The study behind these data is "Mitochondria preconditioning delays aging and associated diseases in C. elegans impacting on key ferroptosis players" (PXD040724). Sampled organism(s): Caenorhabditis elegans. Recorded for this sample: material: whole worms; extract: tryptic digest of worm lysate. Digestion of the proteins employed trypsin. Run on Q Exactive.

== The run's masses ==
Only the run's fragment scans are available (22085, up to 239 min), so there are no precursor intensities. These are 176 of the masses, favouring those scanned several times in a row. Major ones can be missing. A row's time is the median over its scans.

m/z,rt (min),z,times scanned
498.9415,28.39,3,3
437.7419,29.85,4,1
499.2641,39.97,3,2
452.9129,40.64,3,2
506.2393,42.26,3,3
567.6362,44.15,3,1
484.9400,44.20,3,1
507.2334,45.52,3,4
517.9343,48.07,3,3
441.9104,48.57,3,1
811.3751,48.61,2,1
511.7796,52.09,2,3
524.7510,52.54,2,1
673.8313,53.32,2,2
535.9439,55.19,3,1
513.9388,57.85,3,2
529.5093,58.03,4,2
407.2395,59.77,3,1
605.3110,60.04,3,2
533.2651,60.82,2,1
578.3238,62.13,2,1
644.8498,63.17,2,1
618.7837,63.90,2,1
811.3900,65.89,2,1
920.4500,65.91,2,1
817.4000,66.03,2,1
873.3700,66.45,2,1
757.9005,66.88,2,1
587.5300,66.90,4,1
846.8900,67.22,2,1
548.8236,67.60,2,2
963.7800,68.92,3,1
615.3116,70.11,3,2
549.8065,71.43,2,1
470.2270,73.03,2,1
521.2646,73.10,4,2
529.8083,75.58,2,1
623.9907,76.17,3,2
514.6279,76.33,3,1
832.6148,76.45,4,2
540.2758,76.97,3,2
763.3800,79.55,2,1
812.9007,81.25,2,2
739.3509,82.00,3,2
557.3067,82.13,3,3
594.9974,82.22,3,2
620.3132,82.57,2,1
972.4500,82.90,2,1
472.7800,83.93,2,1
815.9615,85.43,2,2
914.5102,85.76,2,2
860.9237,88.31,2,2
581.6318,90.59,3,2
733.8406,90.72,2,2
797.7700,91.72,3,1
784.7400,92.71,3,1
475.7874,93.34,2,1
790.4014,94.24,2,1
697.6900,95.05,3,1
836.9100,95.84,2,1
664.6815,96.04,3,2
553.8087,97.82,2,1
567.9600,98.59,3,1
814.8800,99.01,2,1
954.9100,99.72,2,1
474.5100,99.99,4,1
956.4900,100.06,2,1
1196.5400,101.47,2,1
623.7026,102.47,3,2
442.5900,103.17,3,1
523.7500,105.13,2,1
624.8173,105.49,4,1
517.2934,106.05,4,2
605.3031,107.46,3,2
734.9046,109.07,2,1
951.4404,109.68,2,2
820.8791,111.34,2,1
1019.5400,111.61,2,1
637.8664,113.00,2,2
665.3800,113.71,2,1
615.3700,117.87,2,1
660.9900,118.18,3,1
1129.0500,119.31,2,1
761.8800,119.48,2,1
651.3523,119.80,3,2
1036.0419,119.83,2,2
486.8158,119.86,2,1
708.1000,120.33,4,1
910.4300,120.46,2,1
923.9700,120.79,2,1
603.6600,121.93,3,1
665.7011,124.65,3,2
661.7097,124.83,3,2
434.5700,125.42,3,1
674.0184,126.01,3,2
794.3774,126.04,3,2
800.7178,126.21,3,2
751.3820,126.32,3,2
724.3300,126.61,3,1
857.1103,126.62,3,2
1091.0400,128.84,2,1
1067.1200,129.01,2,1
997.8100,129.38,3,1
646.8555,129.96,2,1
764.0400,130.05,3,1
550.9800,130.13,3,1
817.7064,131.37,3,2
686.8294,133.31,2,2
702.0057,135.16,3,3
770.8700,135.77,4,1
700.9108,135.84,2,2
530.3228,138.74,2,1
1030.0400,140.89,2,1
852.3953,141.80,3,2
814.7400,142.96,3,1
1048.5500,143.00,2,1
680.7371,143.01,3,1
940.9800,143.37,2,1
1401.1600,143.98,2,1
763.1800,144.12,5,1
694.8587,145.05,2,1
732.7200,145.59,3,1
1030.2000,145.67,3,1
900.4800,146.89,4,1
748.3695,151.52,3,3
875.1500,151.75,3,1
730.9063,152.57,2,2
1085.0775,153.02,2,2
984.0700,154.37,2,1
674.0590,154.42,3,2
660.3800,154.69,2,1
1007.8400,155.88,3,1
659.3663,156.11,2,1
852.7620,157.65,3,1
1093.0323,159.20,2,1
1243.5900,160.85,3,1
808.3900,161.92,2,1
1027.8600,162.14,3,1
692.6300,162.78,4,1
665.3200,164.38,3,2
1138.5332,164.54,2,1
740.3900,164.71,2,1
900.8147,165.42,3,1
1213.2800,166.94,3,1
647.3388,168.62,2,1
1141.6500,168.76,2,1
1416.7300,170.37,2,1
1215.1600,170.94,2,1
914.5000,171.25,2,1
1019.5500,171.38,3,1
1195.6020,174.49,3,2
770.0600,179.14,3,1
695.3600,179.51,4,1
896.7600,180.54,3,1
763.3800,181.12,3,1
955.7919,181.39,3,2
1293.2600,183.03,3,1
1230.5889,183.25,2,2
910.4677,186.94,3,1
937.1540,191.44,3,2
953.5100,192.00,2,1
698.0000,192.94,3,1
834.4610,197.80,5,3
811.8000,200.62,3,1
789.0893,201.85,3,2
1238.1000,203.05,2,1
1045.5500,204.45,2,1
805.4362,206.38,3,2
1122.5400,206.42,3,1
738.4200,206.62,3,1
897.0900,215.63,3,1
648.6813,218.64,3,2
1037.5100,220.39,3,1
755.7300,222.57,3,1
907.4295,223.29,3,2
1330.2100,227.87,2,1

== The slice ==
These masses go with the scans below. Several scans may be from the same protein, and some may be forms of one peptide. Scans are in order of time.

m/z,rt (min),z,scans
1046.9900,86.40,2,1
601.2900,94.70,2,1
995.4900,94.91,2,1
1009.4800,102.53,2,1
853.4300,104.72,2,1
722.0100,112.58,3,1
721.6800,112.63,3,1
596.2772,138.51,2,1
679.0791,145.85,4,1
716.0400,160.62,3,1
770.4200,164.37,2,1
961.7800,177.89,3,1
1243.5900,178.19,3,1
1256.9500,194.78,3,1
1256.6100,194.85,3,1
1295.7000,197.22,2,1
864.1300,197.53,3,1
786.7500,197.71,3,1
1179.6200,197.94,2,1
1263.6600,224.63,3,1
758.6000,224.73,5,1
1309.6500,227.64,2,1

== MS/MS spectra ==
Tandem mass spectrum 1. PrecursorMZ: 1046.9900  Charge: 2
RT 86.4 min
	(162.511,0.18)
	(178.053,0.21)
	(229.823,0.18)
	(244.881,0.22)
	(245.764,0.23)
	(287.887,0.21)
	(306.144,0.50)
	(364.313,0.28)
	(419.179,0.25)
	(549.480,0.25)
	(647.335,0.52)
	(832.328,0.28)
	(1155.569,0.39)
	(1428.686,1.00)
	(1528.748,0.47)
Assignment: SFAMEVC(cam)LTGNHVTAQEAK (low, 60%) / something unlisted (low, 40%)
Explained peaks: 306.144 is b3+, 419.179 is b4-H2O+, 647.335 is y6+, 1155.569 is y11+, 1428.686 is y13+

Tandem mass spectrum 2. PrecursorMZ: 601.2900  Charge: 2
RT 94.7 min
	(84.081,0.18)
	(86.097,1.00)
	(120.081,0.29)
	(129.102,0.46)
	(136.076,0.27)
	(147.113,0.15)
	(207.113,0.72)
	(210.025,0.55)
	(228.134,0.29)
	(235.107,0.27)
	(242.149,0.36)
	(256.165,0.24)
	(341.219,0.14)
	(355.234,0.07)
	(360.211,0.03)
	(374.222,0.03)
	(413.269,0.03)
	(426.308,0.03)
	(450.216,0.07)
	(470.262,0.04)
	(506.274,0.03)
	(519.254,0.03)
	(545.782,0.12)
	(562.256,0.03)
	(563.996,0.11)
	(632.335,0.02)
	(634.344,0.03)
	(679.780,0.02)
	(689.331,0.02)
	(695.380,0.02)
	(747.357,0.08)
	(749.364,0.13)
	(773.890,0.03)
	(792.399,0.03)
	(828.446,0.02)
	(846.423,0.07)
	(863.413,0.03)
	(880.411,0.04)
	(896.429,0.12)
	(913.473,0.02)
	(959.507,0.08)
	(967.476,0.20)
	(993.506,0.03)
Assignment: SFAFDALSSEK (high, 99%)
Explained peaks: 84.081 is Imm-K-NH3, 86.097 is Imm-L/I, 120.081 is Imm-F, 129.102 is y1-H2O+, 147.113 is y1+, 207.113 is a2+, 235.107 is b2+, 450.216 is y4+, 634.344 is y6+, 749.364 is y7+, 896.429 is y8+, 967.476 is y9+

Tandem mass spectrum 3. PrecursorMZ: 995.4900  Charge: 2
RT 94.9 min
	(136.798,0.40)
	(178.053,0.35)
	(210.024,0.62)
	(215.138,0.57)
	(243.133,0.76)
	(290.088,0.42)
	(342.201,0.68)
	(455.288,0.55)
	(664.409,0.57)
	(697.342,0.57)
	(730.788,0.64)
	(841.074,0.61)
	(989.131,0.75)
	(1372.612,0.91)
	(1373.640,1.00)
Assignment: EIVLYEDASEEDHVLTK (fairly high, 90%)
Explained peaks: 215.138 is a2+, 243.133 is b2+, 342.201 is b3+, 455.288 is b4+, 1372.612 is y12+

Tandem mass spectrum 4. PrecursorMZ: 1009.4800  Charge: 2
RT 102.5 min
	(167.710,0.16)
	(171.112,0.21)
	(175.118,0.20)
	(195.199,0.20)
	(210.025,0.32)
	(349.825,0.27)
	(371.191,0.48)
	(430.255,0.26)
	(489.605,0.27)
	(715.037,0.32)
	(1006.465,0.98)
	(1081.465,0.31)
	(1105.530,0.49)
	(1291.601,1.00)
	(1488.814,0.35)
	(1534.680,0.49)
Assignment: GIEALNEGEVTEETEEIR (fairly high, 90%)
Explained peaks: 171.112 is b2+, 175.118 is y1+, 371.191 is b4+, 1006.465 is y8+, 1105.530 is y9+, 1291.601 is y11+, 1534.680 is y13+

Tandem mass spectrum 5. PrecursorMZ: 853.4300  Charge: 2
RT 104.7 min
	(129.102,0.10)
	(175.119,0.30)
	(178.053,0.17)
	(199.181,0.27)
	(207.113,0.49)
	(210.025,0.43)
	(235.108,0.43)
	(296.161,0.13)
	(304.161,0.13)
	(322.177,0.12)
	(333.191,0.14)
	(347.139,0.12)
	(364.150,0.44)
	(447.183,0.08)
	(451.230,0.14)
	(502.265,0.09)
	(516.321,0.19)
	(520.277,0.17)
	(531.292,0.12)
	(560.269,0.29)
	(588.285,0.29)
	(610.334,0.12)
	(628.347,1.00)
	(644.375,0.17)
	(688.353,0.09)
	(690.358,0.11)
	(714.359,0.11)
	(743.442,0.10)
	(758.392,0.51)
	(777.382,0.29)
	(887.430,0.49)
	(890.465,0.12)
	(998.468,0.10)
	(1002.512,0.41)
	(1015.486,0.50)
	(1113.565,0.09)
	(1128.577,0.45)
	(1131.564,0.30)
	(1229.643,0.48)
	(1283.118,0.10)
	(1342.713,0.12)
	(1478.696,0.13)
Assignment: AYELTLQEGLHFER (high, 99%)
Explained peaks: 175.119 is y1+, 207.113 is a2+, 235.108 is b2+, 304.161 is y2+, 364.150 is b3+, 451.230 is y3+, 560.269 is b5-H2O+, 588.285 is y4+, 758.392 is y6+, 887.430 is y7+, 998.468 is y8-NH3+, 1015.486 is y8+, 1128.577 is y9+, 1342.713 is y11+

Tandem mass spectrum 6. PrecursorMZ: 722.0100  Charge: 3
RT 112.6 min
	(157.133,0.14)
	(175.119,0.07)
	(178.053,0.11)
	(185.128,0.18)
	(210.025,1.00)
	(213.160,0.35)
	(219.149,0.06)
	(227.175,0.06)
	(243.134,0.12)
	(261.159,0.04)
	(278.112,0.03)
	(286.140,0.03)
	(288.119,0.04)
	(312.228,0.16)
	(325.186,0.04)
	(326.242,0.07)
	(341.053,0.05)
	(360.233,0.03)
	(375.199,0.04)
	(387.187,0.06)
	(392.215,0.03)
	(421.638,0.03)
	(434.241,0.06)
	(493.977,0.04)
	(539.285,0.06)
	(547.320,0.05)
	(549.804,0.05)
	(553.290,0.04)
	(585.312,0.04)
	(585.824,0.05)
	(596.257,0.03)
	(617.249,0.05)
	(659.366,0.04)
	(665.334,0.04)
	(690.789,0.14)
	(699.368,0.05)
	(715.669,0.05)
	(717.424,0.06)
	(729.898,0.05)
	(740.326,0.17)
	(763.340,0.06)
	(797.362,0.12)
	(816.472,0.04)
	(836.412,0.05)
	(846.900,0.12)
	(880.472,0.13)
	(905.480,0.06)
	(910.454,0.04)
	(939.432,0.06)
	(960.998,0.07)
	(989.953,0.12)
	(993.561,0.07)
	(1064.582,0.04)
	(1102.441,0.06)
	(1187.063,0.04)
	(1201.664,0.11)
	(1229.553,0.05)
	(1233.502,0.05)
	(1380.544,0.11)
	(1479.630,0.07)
Assignment: LATGEVIVFMDSHC(cam)EVAER via the M+1 peak (high, 99%)
Explained peaks: 157.133 is a2+, 175.119 is y1+, 185.128 is b2+, 286.140 is int(GEV), 288.119 is int(TGE), 312.228 is int(VIV), 325.186 is b4-H2O+, 375.199 is y3+, 387.187 is int(TGEV), 553.290 is b6-H2O+, 617.249 is y10++, 690.789 is y11++, 715.669 is precursor-H2O+++, 740.326 is y12++, 763.340 is y6+, 939.432 is y16++, 989.953 is y17++, 1102.441 is y9+, 1233.502 is y10+, 1380.544 is y11+, 1479.630 is y12+

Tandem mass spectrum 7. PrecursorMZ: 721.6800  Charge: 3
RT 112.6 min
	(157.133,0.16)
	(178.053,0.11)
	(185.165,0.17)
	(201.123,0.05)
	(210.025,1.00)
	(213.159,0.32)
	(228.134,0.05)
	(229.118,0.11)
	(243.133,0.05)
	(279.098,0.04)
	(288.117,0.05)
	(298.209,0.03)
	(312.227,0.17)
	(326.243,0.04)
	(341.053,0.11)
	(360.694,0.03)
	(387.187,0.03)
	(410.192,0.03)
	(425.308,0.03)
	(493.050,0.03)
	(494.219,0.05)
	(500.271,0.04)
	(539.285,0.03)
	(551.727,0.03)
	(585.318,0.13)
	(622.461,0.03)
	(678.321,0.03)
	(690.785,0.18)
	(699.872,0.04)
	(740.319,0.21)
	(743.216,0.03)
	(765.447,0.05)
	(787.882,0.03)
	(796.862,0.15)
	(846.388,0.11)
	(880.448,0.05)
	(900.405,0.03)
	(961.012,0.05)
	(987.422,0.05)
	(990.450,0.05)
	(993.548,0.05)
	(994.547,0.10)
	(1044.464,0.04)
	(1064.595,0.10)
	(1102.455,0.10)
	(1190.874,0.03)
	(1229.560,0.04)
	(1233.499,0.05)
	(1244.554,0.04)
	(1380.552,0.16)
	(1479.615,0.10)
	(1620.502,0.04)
Assignment: LATGEVIVFMDSHC(cam)EVAER (fairly high, 90%)
Explained peaks: 157.133 is a2+, 288.117 is int(TGE), 312.227 is int(VIV), 387.187 is int(TGEV), 494.219 is y8++, 551.727 is y9++, 690.785 is y11++, 740.319 is y12++, 765.447 is b8-H2O+, 796.862 is y13++, 846.388 is y14++, 900.405 is y7+, 987.422 is y8+, 1102.455 is y9+, 1233.499 is y10+, 1380.552 is y11+, 1479.615 is y12+

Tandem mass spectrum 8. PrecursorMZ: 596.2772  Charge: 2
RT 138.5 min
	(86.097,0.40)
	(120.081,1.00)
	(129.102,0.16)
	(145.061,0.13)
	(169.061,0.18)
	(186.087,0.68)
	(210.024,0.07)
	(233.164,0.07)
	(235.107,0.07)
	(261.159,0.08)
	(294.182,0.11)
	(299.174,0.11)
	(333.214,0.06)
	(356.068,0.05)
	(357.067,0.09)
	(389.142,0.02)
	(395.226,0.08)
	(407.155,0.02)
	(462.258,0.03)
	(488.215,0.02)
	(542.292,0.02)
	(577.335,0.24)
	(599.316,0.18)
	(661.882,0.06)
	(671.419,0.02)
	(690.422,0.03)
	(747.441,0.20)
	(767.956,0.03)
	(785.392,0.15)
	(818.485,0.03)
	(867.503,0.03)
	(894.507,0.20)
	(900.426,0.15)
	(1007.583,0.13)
Assignment: SGFDWGFTFK (high, 99%)
Explained peaks: 120.081 is Imm-F, 129.102 is y1-H2O+, 145.061 is b2+, 294.182 is y2+, 389.142 is b4-H2O+, 395.226 is y3+, 407.155 is b4+, 542.292 is y4+, 599.316 is y5+, 785.392 is y6+, 900.426 is y7+
Probable co-eluting peptide: GQLFGLPFSVK/2 at m/z 596.84, with 186.087 is b2+, 333.214 is y3+, 577.335 is y5+, 747.441 is y7+, 894.507 is y8+, 1007.583 is y9+

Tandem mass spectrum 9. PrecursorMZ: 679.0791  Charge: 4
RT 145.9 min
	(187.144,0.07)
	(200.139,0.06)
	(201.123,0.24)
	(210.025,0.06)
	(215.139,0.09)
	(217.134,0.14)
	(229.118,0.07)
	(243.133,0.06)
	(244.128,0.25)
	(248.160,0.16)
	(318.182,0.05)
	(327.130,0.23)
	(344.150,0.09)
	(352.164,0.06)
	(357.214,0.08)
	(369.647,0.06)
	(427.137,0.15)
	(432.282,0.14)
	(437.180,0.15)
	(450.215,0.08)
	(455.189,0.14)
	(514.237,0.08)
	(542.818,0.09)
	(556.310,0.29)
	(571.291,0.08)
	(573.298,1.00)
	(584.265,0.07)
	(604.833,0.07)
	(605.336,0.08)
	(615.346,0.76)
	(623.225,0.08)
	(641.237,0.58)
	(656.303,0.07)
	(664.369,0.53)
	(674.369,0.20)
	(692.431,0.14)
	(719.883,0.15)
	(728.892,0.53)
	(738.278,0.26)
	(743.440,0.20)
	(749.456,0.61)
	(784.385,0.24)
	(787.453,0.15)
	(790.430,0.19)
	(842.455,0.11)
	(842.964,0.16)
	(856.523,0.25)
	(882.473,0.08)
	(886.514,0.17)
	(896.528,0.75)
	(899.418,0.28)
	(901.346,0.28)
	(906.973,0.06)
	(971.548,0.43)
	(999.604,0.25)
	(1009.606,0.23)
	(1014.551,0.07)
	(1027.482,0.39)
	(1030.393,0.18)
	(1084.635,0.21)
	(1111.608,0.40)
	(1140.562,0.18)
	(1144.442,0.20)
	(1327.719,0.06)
Assignment: C(cam)EHVDPYENLEGWLDLKPLTER (high, 99%)
Explained peaks: 357.214 is int(DLK), 369.647 is b6++, 427.137 is b3+, 542.818 is y9++, 615.346 is y5+, 623.225 is b5-H2O+, 641.237 is b5+, 664.369 is y11++, 719.883 is y12-H2O++, 728.892 is y12++, 738.278 is b6+, 743.440 is y6+, 842.455 is y14++, 842.964 is y14++ M+1, 856.523 is y7+, 901.346 is b7+, 906.973 is y15++, 971.548 is y8+, 1030.393 is b8+, 1084.635 is y9+, 1144.442 is b9+, 1327.719 is y11+

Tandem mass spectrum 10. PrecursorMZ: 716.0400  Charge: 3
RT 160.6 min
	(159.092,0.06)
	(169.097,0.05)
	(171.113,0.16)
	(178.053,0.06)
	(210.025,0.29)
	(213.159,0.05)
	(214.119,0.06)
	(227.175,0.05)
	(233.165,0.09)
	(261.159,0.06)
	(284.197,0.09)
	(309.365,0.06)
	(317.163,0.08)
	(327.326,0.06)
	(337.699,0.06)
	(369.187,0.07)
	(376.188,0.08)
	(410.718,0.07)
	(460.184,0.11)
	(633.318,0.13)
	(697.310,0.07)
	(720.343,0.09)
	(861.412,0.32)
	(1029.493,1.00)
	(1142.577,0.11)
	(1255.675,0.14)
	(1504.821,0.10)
Assignment: AVIFDMGGVILPAPMHYWK via the M+1 peak (fairly high, 90%)
Explained peaks: 159.092 is Imm-W, 169.097 is int(PA), 171.113 is b2+, 213.159 is int(VI), 214.119 is int(GGV), 227.175 is int(IL), 233.165 is int(IF-CO), 261.159 is int(IF), 284.197 is b3+, 317.163 is y4++, 376.188 is int(IFD), 633.318 is y4+, 697.310 is int(PAPMHY), 861.412 is y6+, 1029.493 is y8+, 1142.577 is y9+, 1255.675 is y10+

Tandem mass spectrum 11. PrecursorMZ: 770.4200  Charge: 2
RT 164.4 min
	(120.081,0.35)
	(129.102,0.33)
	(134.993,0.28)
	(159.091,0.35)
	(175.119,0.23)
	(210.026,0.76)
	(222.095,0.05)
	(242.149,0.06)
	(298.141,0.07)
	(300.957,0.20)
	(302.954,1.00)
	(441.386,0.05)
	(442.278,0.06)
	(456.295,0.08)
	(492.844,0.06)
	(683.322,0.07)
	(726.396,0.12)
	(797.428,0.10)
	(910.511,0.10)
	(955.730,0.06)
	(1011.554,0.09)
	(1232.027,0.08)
Assignment: GLWTATLAVAYFAR (fairly high, 90%)
Explained peaks: 120.081 is Imm-F, 159.091 is Imm-W, 175.119 is y1+, 242.149 is int(AVA), 726.396 is y6+, 797.428 is y7+, 910.511 is y8+, 1011.554 is y9+

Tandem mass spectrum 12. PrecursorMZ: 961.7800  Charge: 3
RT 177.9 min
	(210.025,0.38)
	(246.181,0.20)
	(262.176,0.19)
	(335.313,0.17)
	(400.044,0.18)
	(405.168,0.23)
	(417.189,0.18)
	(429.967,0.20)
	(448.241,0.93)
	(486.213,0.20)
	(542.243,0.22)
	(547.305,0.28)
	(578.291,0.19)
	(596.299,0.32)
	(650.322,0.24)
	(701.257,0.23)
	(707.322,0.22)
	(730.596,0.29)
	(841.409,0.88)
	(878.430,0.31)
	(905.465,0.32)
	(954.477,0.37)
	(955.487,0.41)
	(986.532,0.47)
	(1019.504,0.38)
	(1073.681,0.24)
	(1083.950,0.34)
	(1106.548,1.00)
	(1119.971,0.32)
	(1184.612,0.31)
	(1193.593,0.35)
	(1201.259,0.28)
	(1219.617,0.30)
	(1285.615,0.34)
Assignment: EMTNNEFATTFSGSFLSNWTAVSDVK (fairly high, 90%)
Explained peaks: 246.181 is y2+, 448.241 is y4+, 547.305 is y5+, 701.257 is b6-H2O+, 905.465 is y8+, 1019.504 is y9+, 1106.548 is y10+, 1219.617 is y11+

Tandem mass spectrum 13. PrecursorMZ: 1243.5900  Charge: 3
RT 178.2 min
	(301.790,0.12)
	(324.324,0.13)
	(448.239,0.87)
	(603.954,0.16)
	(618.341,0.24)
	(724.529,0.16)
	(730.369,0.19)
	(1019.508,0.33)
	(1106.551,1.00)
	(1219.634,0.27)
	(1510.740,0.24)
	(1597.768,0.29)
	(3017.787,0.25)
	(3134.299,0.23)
Assignment: AFAAGADIKEMTNNEFATTFSGSFLSNWTAVSDVK via the M+1 peak (very low, 35%) / AFAAGADIKEMTNN(deam)EFATTFSGSFLSNWTAVSDVK (very low, 10%) / AFAAGADIKEMTN(deam)NEFATTFSGSFLSNWTAVSDVK (very low, 10%) / something unlisted (low, 45%)
Explained peaks for the leading candidate: 448.239 is y4+, 618.341 is y6+, 1019.508 is y9+, 1106.551 is y10+, 1219.634 is y11+, 1510.740 is y14+, 1597.768 is y15+

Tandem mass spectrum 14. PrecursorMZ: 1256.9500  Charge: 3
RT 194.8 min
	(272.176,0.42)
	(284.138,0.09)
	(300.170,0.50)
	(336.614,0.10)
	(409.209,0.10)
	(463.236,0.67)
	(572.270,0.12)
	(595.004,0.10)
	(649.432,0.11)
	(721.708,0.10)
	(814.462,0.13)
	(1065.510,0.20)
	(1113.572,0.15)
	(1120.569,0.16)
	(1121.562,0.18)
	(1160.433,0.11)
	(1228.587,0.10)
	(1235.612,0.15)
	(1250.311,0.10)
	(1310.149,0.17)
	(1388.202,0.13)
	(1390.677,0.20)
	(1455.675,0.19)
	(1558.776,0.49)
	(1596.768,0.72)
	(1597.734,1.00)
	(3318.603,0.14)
Assignment: WIYLPWEYFETPENNVKPFNSPAMPGGLLAMR via the M+1 peak (fairly high, 90%)
Explained peaks: 272.176 is a2+, 284.138 is int(PW), 300.170 is b2+, 463.236 is b3+, 814.462 is y8+, 1120.569 is y21++, 1235.612 is y23++, 1390.677 is y25++, 1558.776 is y15+, 1596.768 is y28++

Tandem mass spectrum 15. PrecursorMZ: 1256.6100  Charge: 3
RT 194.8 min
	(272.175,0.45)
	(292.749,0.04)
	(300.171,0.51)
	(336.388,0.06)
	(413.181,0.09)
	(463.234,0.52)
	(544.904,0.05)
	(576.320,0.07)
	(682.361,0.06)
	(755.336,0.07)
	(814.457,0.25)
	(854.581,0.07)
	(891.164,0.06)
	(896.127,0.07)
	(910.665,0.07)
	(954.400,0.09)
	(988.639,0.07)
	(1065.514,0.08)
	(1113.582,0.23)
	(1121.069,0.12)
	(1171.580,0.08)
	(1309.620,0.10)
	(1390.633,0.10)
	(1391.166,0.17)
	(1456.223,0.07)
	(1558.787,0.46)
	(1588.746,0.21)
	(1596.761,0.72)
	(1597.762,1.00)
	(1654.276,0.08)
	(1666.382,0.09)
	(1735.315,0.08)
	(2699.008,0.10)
Assignment: WIYLPWEYFETPENNVKPFNSPAMPGGLLAMR (low, 60%) / something unlisted (low, 40%)
Explained peaks: 272.175 is a2+, 300.171 is b2+, 413.181 is int(PWE), 463.234 is b3+, 576.320 is b4+, 814.457 is y8+, 1113.582 is y11+, 1558.787 is y15+, 1596.761 is y28++

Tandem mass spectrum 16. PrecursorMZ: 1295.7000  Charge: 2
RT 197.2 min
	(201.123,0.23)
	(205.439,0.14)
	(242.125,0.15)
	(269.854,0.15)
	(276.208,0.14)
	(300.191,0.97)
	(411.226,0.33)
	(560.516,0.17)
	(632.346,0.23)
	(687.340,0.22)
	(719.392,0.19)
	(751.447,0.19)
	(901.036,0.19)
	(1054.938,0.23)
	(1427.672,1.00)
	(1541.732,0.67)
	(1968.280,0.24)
Assignment: SIVLPVVDLINPVSFDYSPSMVAK (low, 60%) / something unlisted (low, 40%)
Explained peaks: 201.123 is b2+, 300.191 is b3+, 632.346 is y6+, 1427.672 is y13+, 1541.732 is y14+

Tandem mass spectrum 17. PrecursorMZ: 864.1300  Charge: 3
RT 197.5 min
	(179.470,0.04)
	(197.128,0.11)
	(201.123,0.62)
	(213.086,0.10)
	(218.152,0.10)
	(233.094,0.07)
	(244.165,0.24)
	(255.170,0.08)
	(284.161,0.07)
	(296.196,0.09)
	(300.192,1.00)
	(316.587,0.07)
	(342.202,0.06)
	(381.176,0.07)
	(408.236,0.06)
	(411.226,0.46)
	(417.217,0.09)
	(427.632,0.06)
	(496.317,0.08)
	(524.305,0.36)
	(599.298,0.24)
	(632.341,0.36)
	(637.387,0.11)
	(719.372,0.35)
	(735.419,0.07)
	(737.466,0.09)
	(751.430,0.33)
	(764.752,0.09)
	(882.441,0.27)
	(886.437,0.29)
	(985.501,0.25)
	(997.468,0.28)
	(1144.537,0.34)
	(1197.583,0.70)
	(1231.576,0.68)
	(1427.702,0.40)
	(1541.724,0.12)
Assignment: SIVLPVVDLINPVSFDYSPSMVAK (fairly high, 90%)
Explained peaks: 197.128 is int(PV), 201.123 is b2+, 218.152 is y2+, 284.161 is int(PVS), 296.196 is int(PVV), 300.192 is b3+, 342.202 is int(DLI), 411.226 is int(PVVD), 524.305 is int(PVVDL), 632.341 is y6+, 719.372 is y7+, 882.441 is y8+, 997.468 is y9+, 1144.537 is y10+, 1231.576 is y11+, 1427.702 is y13+, 1541.724 is y14+

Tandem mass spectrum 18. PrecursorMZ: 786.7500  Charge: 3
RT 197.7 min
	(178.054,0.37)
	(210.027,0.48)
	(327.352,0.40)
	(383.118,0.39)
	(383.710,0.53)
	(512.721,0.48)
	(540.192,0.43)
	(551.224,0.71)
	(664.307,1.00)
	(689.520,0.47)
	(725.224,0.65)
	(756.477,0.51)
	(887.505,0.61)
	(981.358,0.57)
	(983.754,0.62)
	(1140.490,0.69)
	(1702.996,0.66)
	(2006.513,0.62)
Assignment: LLPTVPSQVGLLFDDVLESC(cam)R (low, 60%) / something unlisted (low, 40%)
Explained peaks: 551.224 is y4+, 664.307 is y5+, 1140.490 is y9+

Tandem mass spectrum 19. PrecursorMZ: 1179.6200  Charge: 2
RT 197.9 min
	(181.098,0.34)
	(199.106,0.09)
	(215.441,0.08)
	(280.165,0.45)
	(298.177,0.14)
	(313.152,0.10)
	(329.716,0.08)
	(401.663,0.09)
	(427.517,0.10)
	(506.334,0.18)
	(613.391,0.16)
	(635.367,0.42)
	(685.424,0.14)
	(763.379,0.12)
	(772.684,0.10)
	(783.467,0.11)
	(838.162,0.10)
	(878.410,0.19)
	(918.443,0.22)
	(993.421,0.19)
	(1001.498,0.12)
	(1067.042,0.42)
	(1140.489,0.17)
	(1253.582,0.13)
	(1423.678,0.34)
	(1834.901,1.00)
Assignment: LLPTVPSQVGLLFDDVLESC(cam)R (fairly high, 90%)
Explained peaks: 181.098 is int(PT-H2O), 199.106 is int(PT), 280.165 is int(PTV-H2O), 298.177 is int(PTV), 313.152 is int(PSQ), 506.334 is b5-H2O+, 763.379 is y6+, 878.410 is y7+, 993.421 is y8+, 1140.489 is y9+, 1253.582 is y10+, 1423.678 is y12+, 1834.901 is y16+

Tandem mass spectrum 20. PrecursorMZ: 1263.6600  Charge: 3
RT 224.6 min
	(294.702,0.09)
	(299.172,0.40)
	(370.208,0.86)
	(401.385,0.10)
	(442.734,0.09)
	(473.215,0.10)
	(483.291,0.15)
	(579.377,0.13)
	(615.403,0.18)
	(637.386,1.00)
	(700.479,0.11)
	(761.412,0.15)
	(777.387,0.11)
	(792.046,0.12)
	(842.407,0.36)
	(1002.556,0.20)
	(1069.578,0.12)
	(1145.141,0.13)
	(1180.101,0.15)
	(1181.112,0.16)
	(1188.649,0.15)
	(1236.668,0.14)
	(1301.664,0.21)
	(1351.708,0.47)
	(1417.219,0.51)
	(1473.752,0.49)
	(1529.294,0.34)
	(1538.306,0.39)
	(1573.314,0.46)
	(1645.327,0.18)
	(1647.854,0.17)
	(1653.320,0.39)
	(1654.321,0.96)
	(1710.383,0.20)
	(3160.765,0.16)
Assignment: ALNALC(cam)AQLMTELADALEVLDTDKSVGAIVITGSER via the M+1 peak (fairly high, 90%)
Explained peaks: 299.172 is b3+, 370.208 is b4+, 473.215 is int(LC(cam)AQ), 483.291 is b5+, 761.412 is y7+, 842.407 is b8+, 1002.556 is y10+, 1180.101 is y23++, 1188.649 is y12+, 1236.668 is y24++, 1351.708 is y26++, 1417.219 is y27++, 1473.752 is y28++, 1529.294 is y29-NH3++, 1573.314 is y30++, 1647.854 is y16+, 1653.320 is y31++

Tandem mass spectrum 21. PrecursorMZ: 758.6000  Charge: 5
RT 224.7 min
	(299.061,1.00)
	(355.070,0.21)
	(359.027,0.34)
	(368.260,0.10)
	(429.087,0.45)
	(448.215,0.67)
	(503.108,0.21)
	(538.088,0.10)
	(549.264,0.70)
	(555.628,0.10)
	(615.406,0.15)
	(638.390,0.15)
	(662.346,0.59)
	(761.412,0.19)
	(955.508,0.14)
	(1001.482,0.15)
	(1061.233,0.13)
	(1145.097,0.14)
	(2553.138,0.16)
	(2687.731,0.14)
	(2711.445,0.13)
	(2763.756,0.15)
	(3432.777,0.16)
Assignment: ALNALC(cam)AQLMTELADALEVLDTDKSVGAIVITGSER via the M+1 peak (low, 60%) / something unlisted (low, 40%)
Explained peaks: 448.215 is y4+, 549.264 is y5+, 662.346 is y6+, 761.412 is y7+, 955.508 is b9+

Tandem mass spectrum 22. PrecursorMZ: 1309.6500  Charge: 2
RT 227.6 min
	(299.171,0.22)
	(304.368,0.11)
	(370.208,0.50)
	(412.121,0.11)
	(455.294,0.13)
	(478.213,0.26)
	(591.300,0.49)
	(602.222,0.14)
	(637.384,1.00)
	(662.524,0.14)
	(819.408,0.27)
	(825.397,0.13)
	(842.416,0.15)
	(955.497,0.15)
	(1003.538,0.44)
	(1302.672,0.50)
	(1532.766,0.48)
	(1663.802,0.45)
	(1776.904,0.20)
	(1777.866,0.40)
Assignment: ALNALC(cam)AQLMTELADALEVLDTDK (fairly high, 90%)
Explained peaks: 299.171 is b3+, 370.208 is b4+, 478.213 is y4+, 591.300 is y5+, 819.408 is y7+, 825.397 is b8-NH3+, 842.416 is b8+, 955.497 is b9+, 1003.538 is y9+, 1302.672 is y12+, 1532.766 is y14+, 1663.802 is y15+, 1776.904 is y16+

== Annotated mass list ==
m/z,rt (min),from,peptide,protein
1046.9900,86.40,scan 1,SFAMEVC(cam)LTGNHVTAQEAK (uncertain),"ech-6, if the peptide is right"
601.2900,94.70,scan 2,SFAFDALSSEK,gly-8
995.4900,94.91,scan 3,EIVLYEDASEEDHVLTK,gly-8
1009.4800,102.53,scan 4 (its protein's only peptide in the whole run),GIEALNEGEVTEETEEIR,bbln-1 (rests on one peptide)
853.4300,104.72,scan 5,AYELTLQEGLHFER,ech-6
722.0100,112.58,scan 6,LATGEVIVFMDSHC(cam)EVAER via the M+1 peak,gly-8
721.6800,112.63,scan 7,LATGEVIVFMDSHC(cam)EVAER,gly-8
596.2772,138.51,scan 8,SGFDWGFTFK,gly-8
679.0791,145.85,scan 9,C(cam)EHVDPYENLEGWLDLKPLTER,gly-8
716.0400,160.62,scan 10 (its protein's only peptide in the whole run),AVIFDMGGVILPAPMHYWK via the M+1 peak,acds-10 (rests on one peptide)
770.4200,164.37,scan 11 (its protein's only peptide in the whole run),GLWTATLAVAYFAR,Complex I-B12 (Q9NAI7) (rests on one peptide)
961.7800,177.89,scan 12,EMTNNEFATTFSGSFLSNWTAVSDVK,ech-6
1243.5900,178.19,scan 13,AFAAGADIKEMTNNEFATTFSGSFLSNWTAVSDVK via the M+1 peak (only a guess),"ech-6, if the peptide is right"
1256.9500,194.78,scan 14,WIYLPWEYFETPENNVKPFNSPAMPGGLLAMR via the M+1 peak,gly-8
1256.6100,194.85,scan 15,WIYLPWEYFETPENNVKPFNSPAMPGGLLAMR (uncertain),"gly-8, if the peptide is right"
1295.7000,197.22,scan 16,SIVLPVVDLINPVSFDYSPSMVAK (uncertain),"gly-8, if the peptide is right"
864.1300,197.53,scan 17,SIVLPVVDLINPVSFDYSPSMVAK,gly-8
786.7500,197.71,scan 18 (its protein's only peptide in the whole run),LLPTVPSQVGLLFDDVLESC(cam)R (uncertain),"acds-10, if the peptide is right (rests on one peptide)"
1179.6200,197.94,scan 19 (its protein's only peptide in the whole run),LLPTVPSQVGLLFDDVLESC(cam)R,acds-10 (rests on one peptide)
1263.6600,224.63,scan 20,ALNALC(cam)AQLMTELADALEVLDTDKSVGAIVITGSER via the M+1 peak,ech-6
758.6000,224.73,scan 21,ALNALC(cam)AQLMTELADALEVLDTDKSVGAIVITGSER via the M+1 peak (uncertain),"ech-6, if the peptide is right"
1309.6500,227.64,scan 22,ALNALC(cam)AQLMTELADALEVLDTDK,ech-6

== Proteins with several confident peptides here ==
- Scans 2, 3, 6, 7, 8, 9, 14 and 17: 7 peptides of Probable N-acetylgalactosaminyltransferase 8 (gly-8, O45293). These scans cover residues 28-49, 73-83, 141-157, 193-211 and 226-291 of its 421 residues. Scans 15 and 16 may belong here too.
- Scans 5, 12, 20 and 22: 4 peptides of Probable enoyl-CoA hydratase, mitochondrial (ech-6, P34559). These scans cover residues 55-90, 100-125 and 245-258 of its 288 residues. Scans 1, 13 and 21 may belong here too.
- Scans 10 and 19: 2 peptides of Acyl-CoA dehydrogenase family member 11 (acds-10, O01590). These scans cover residues 5-23 and 128-148 of its 985 residues. Scan 18 may belong here too.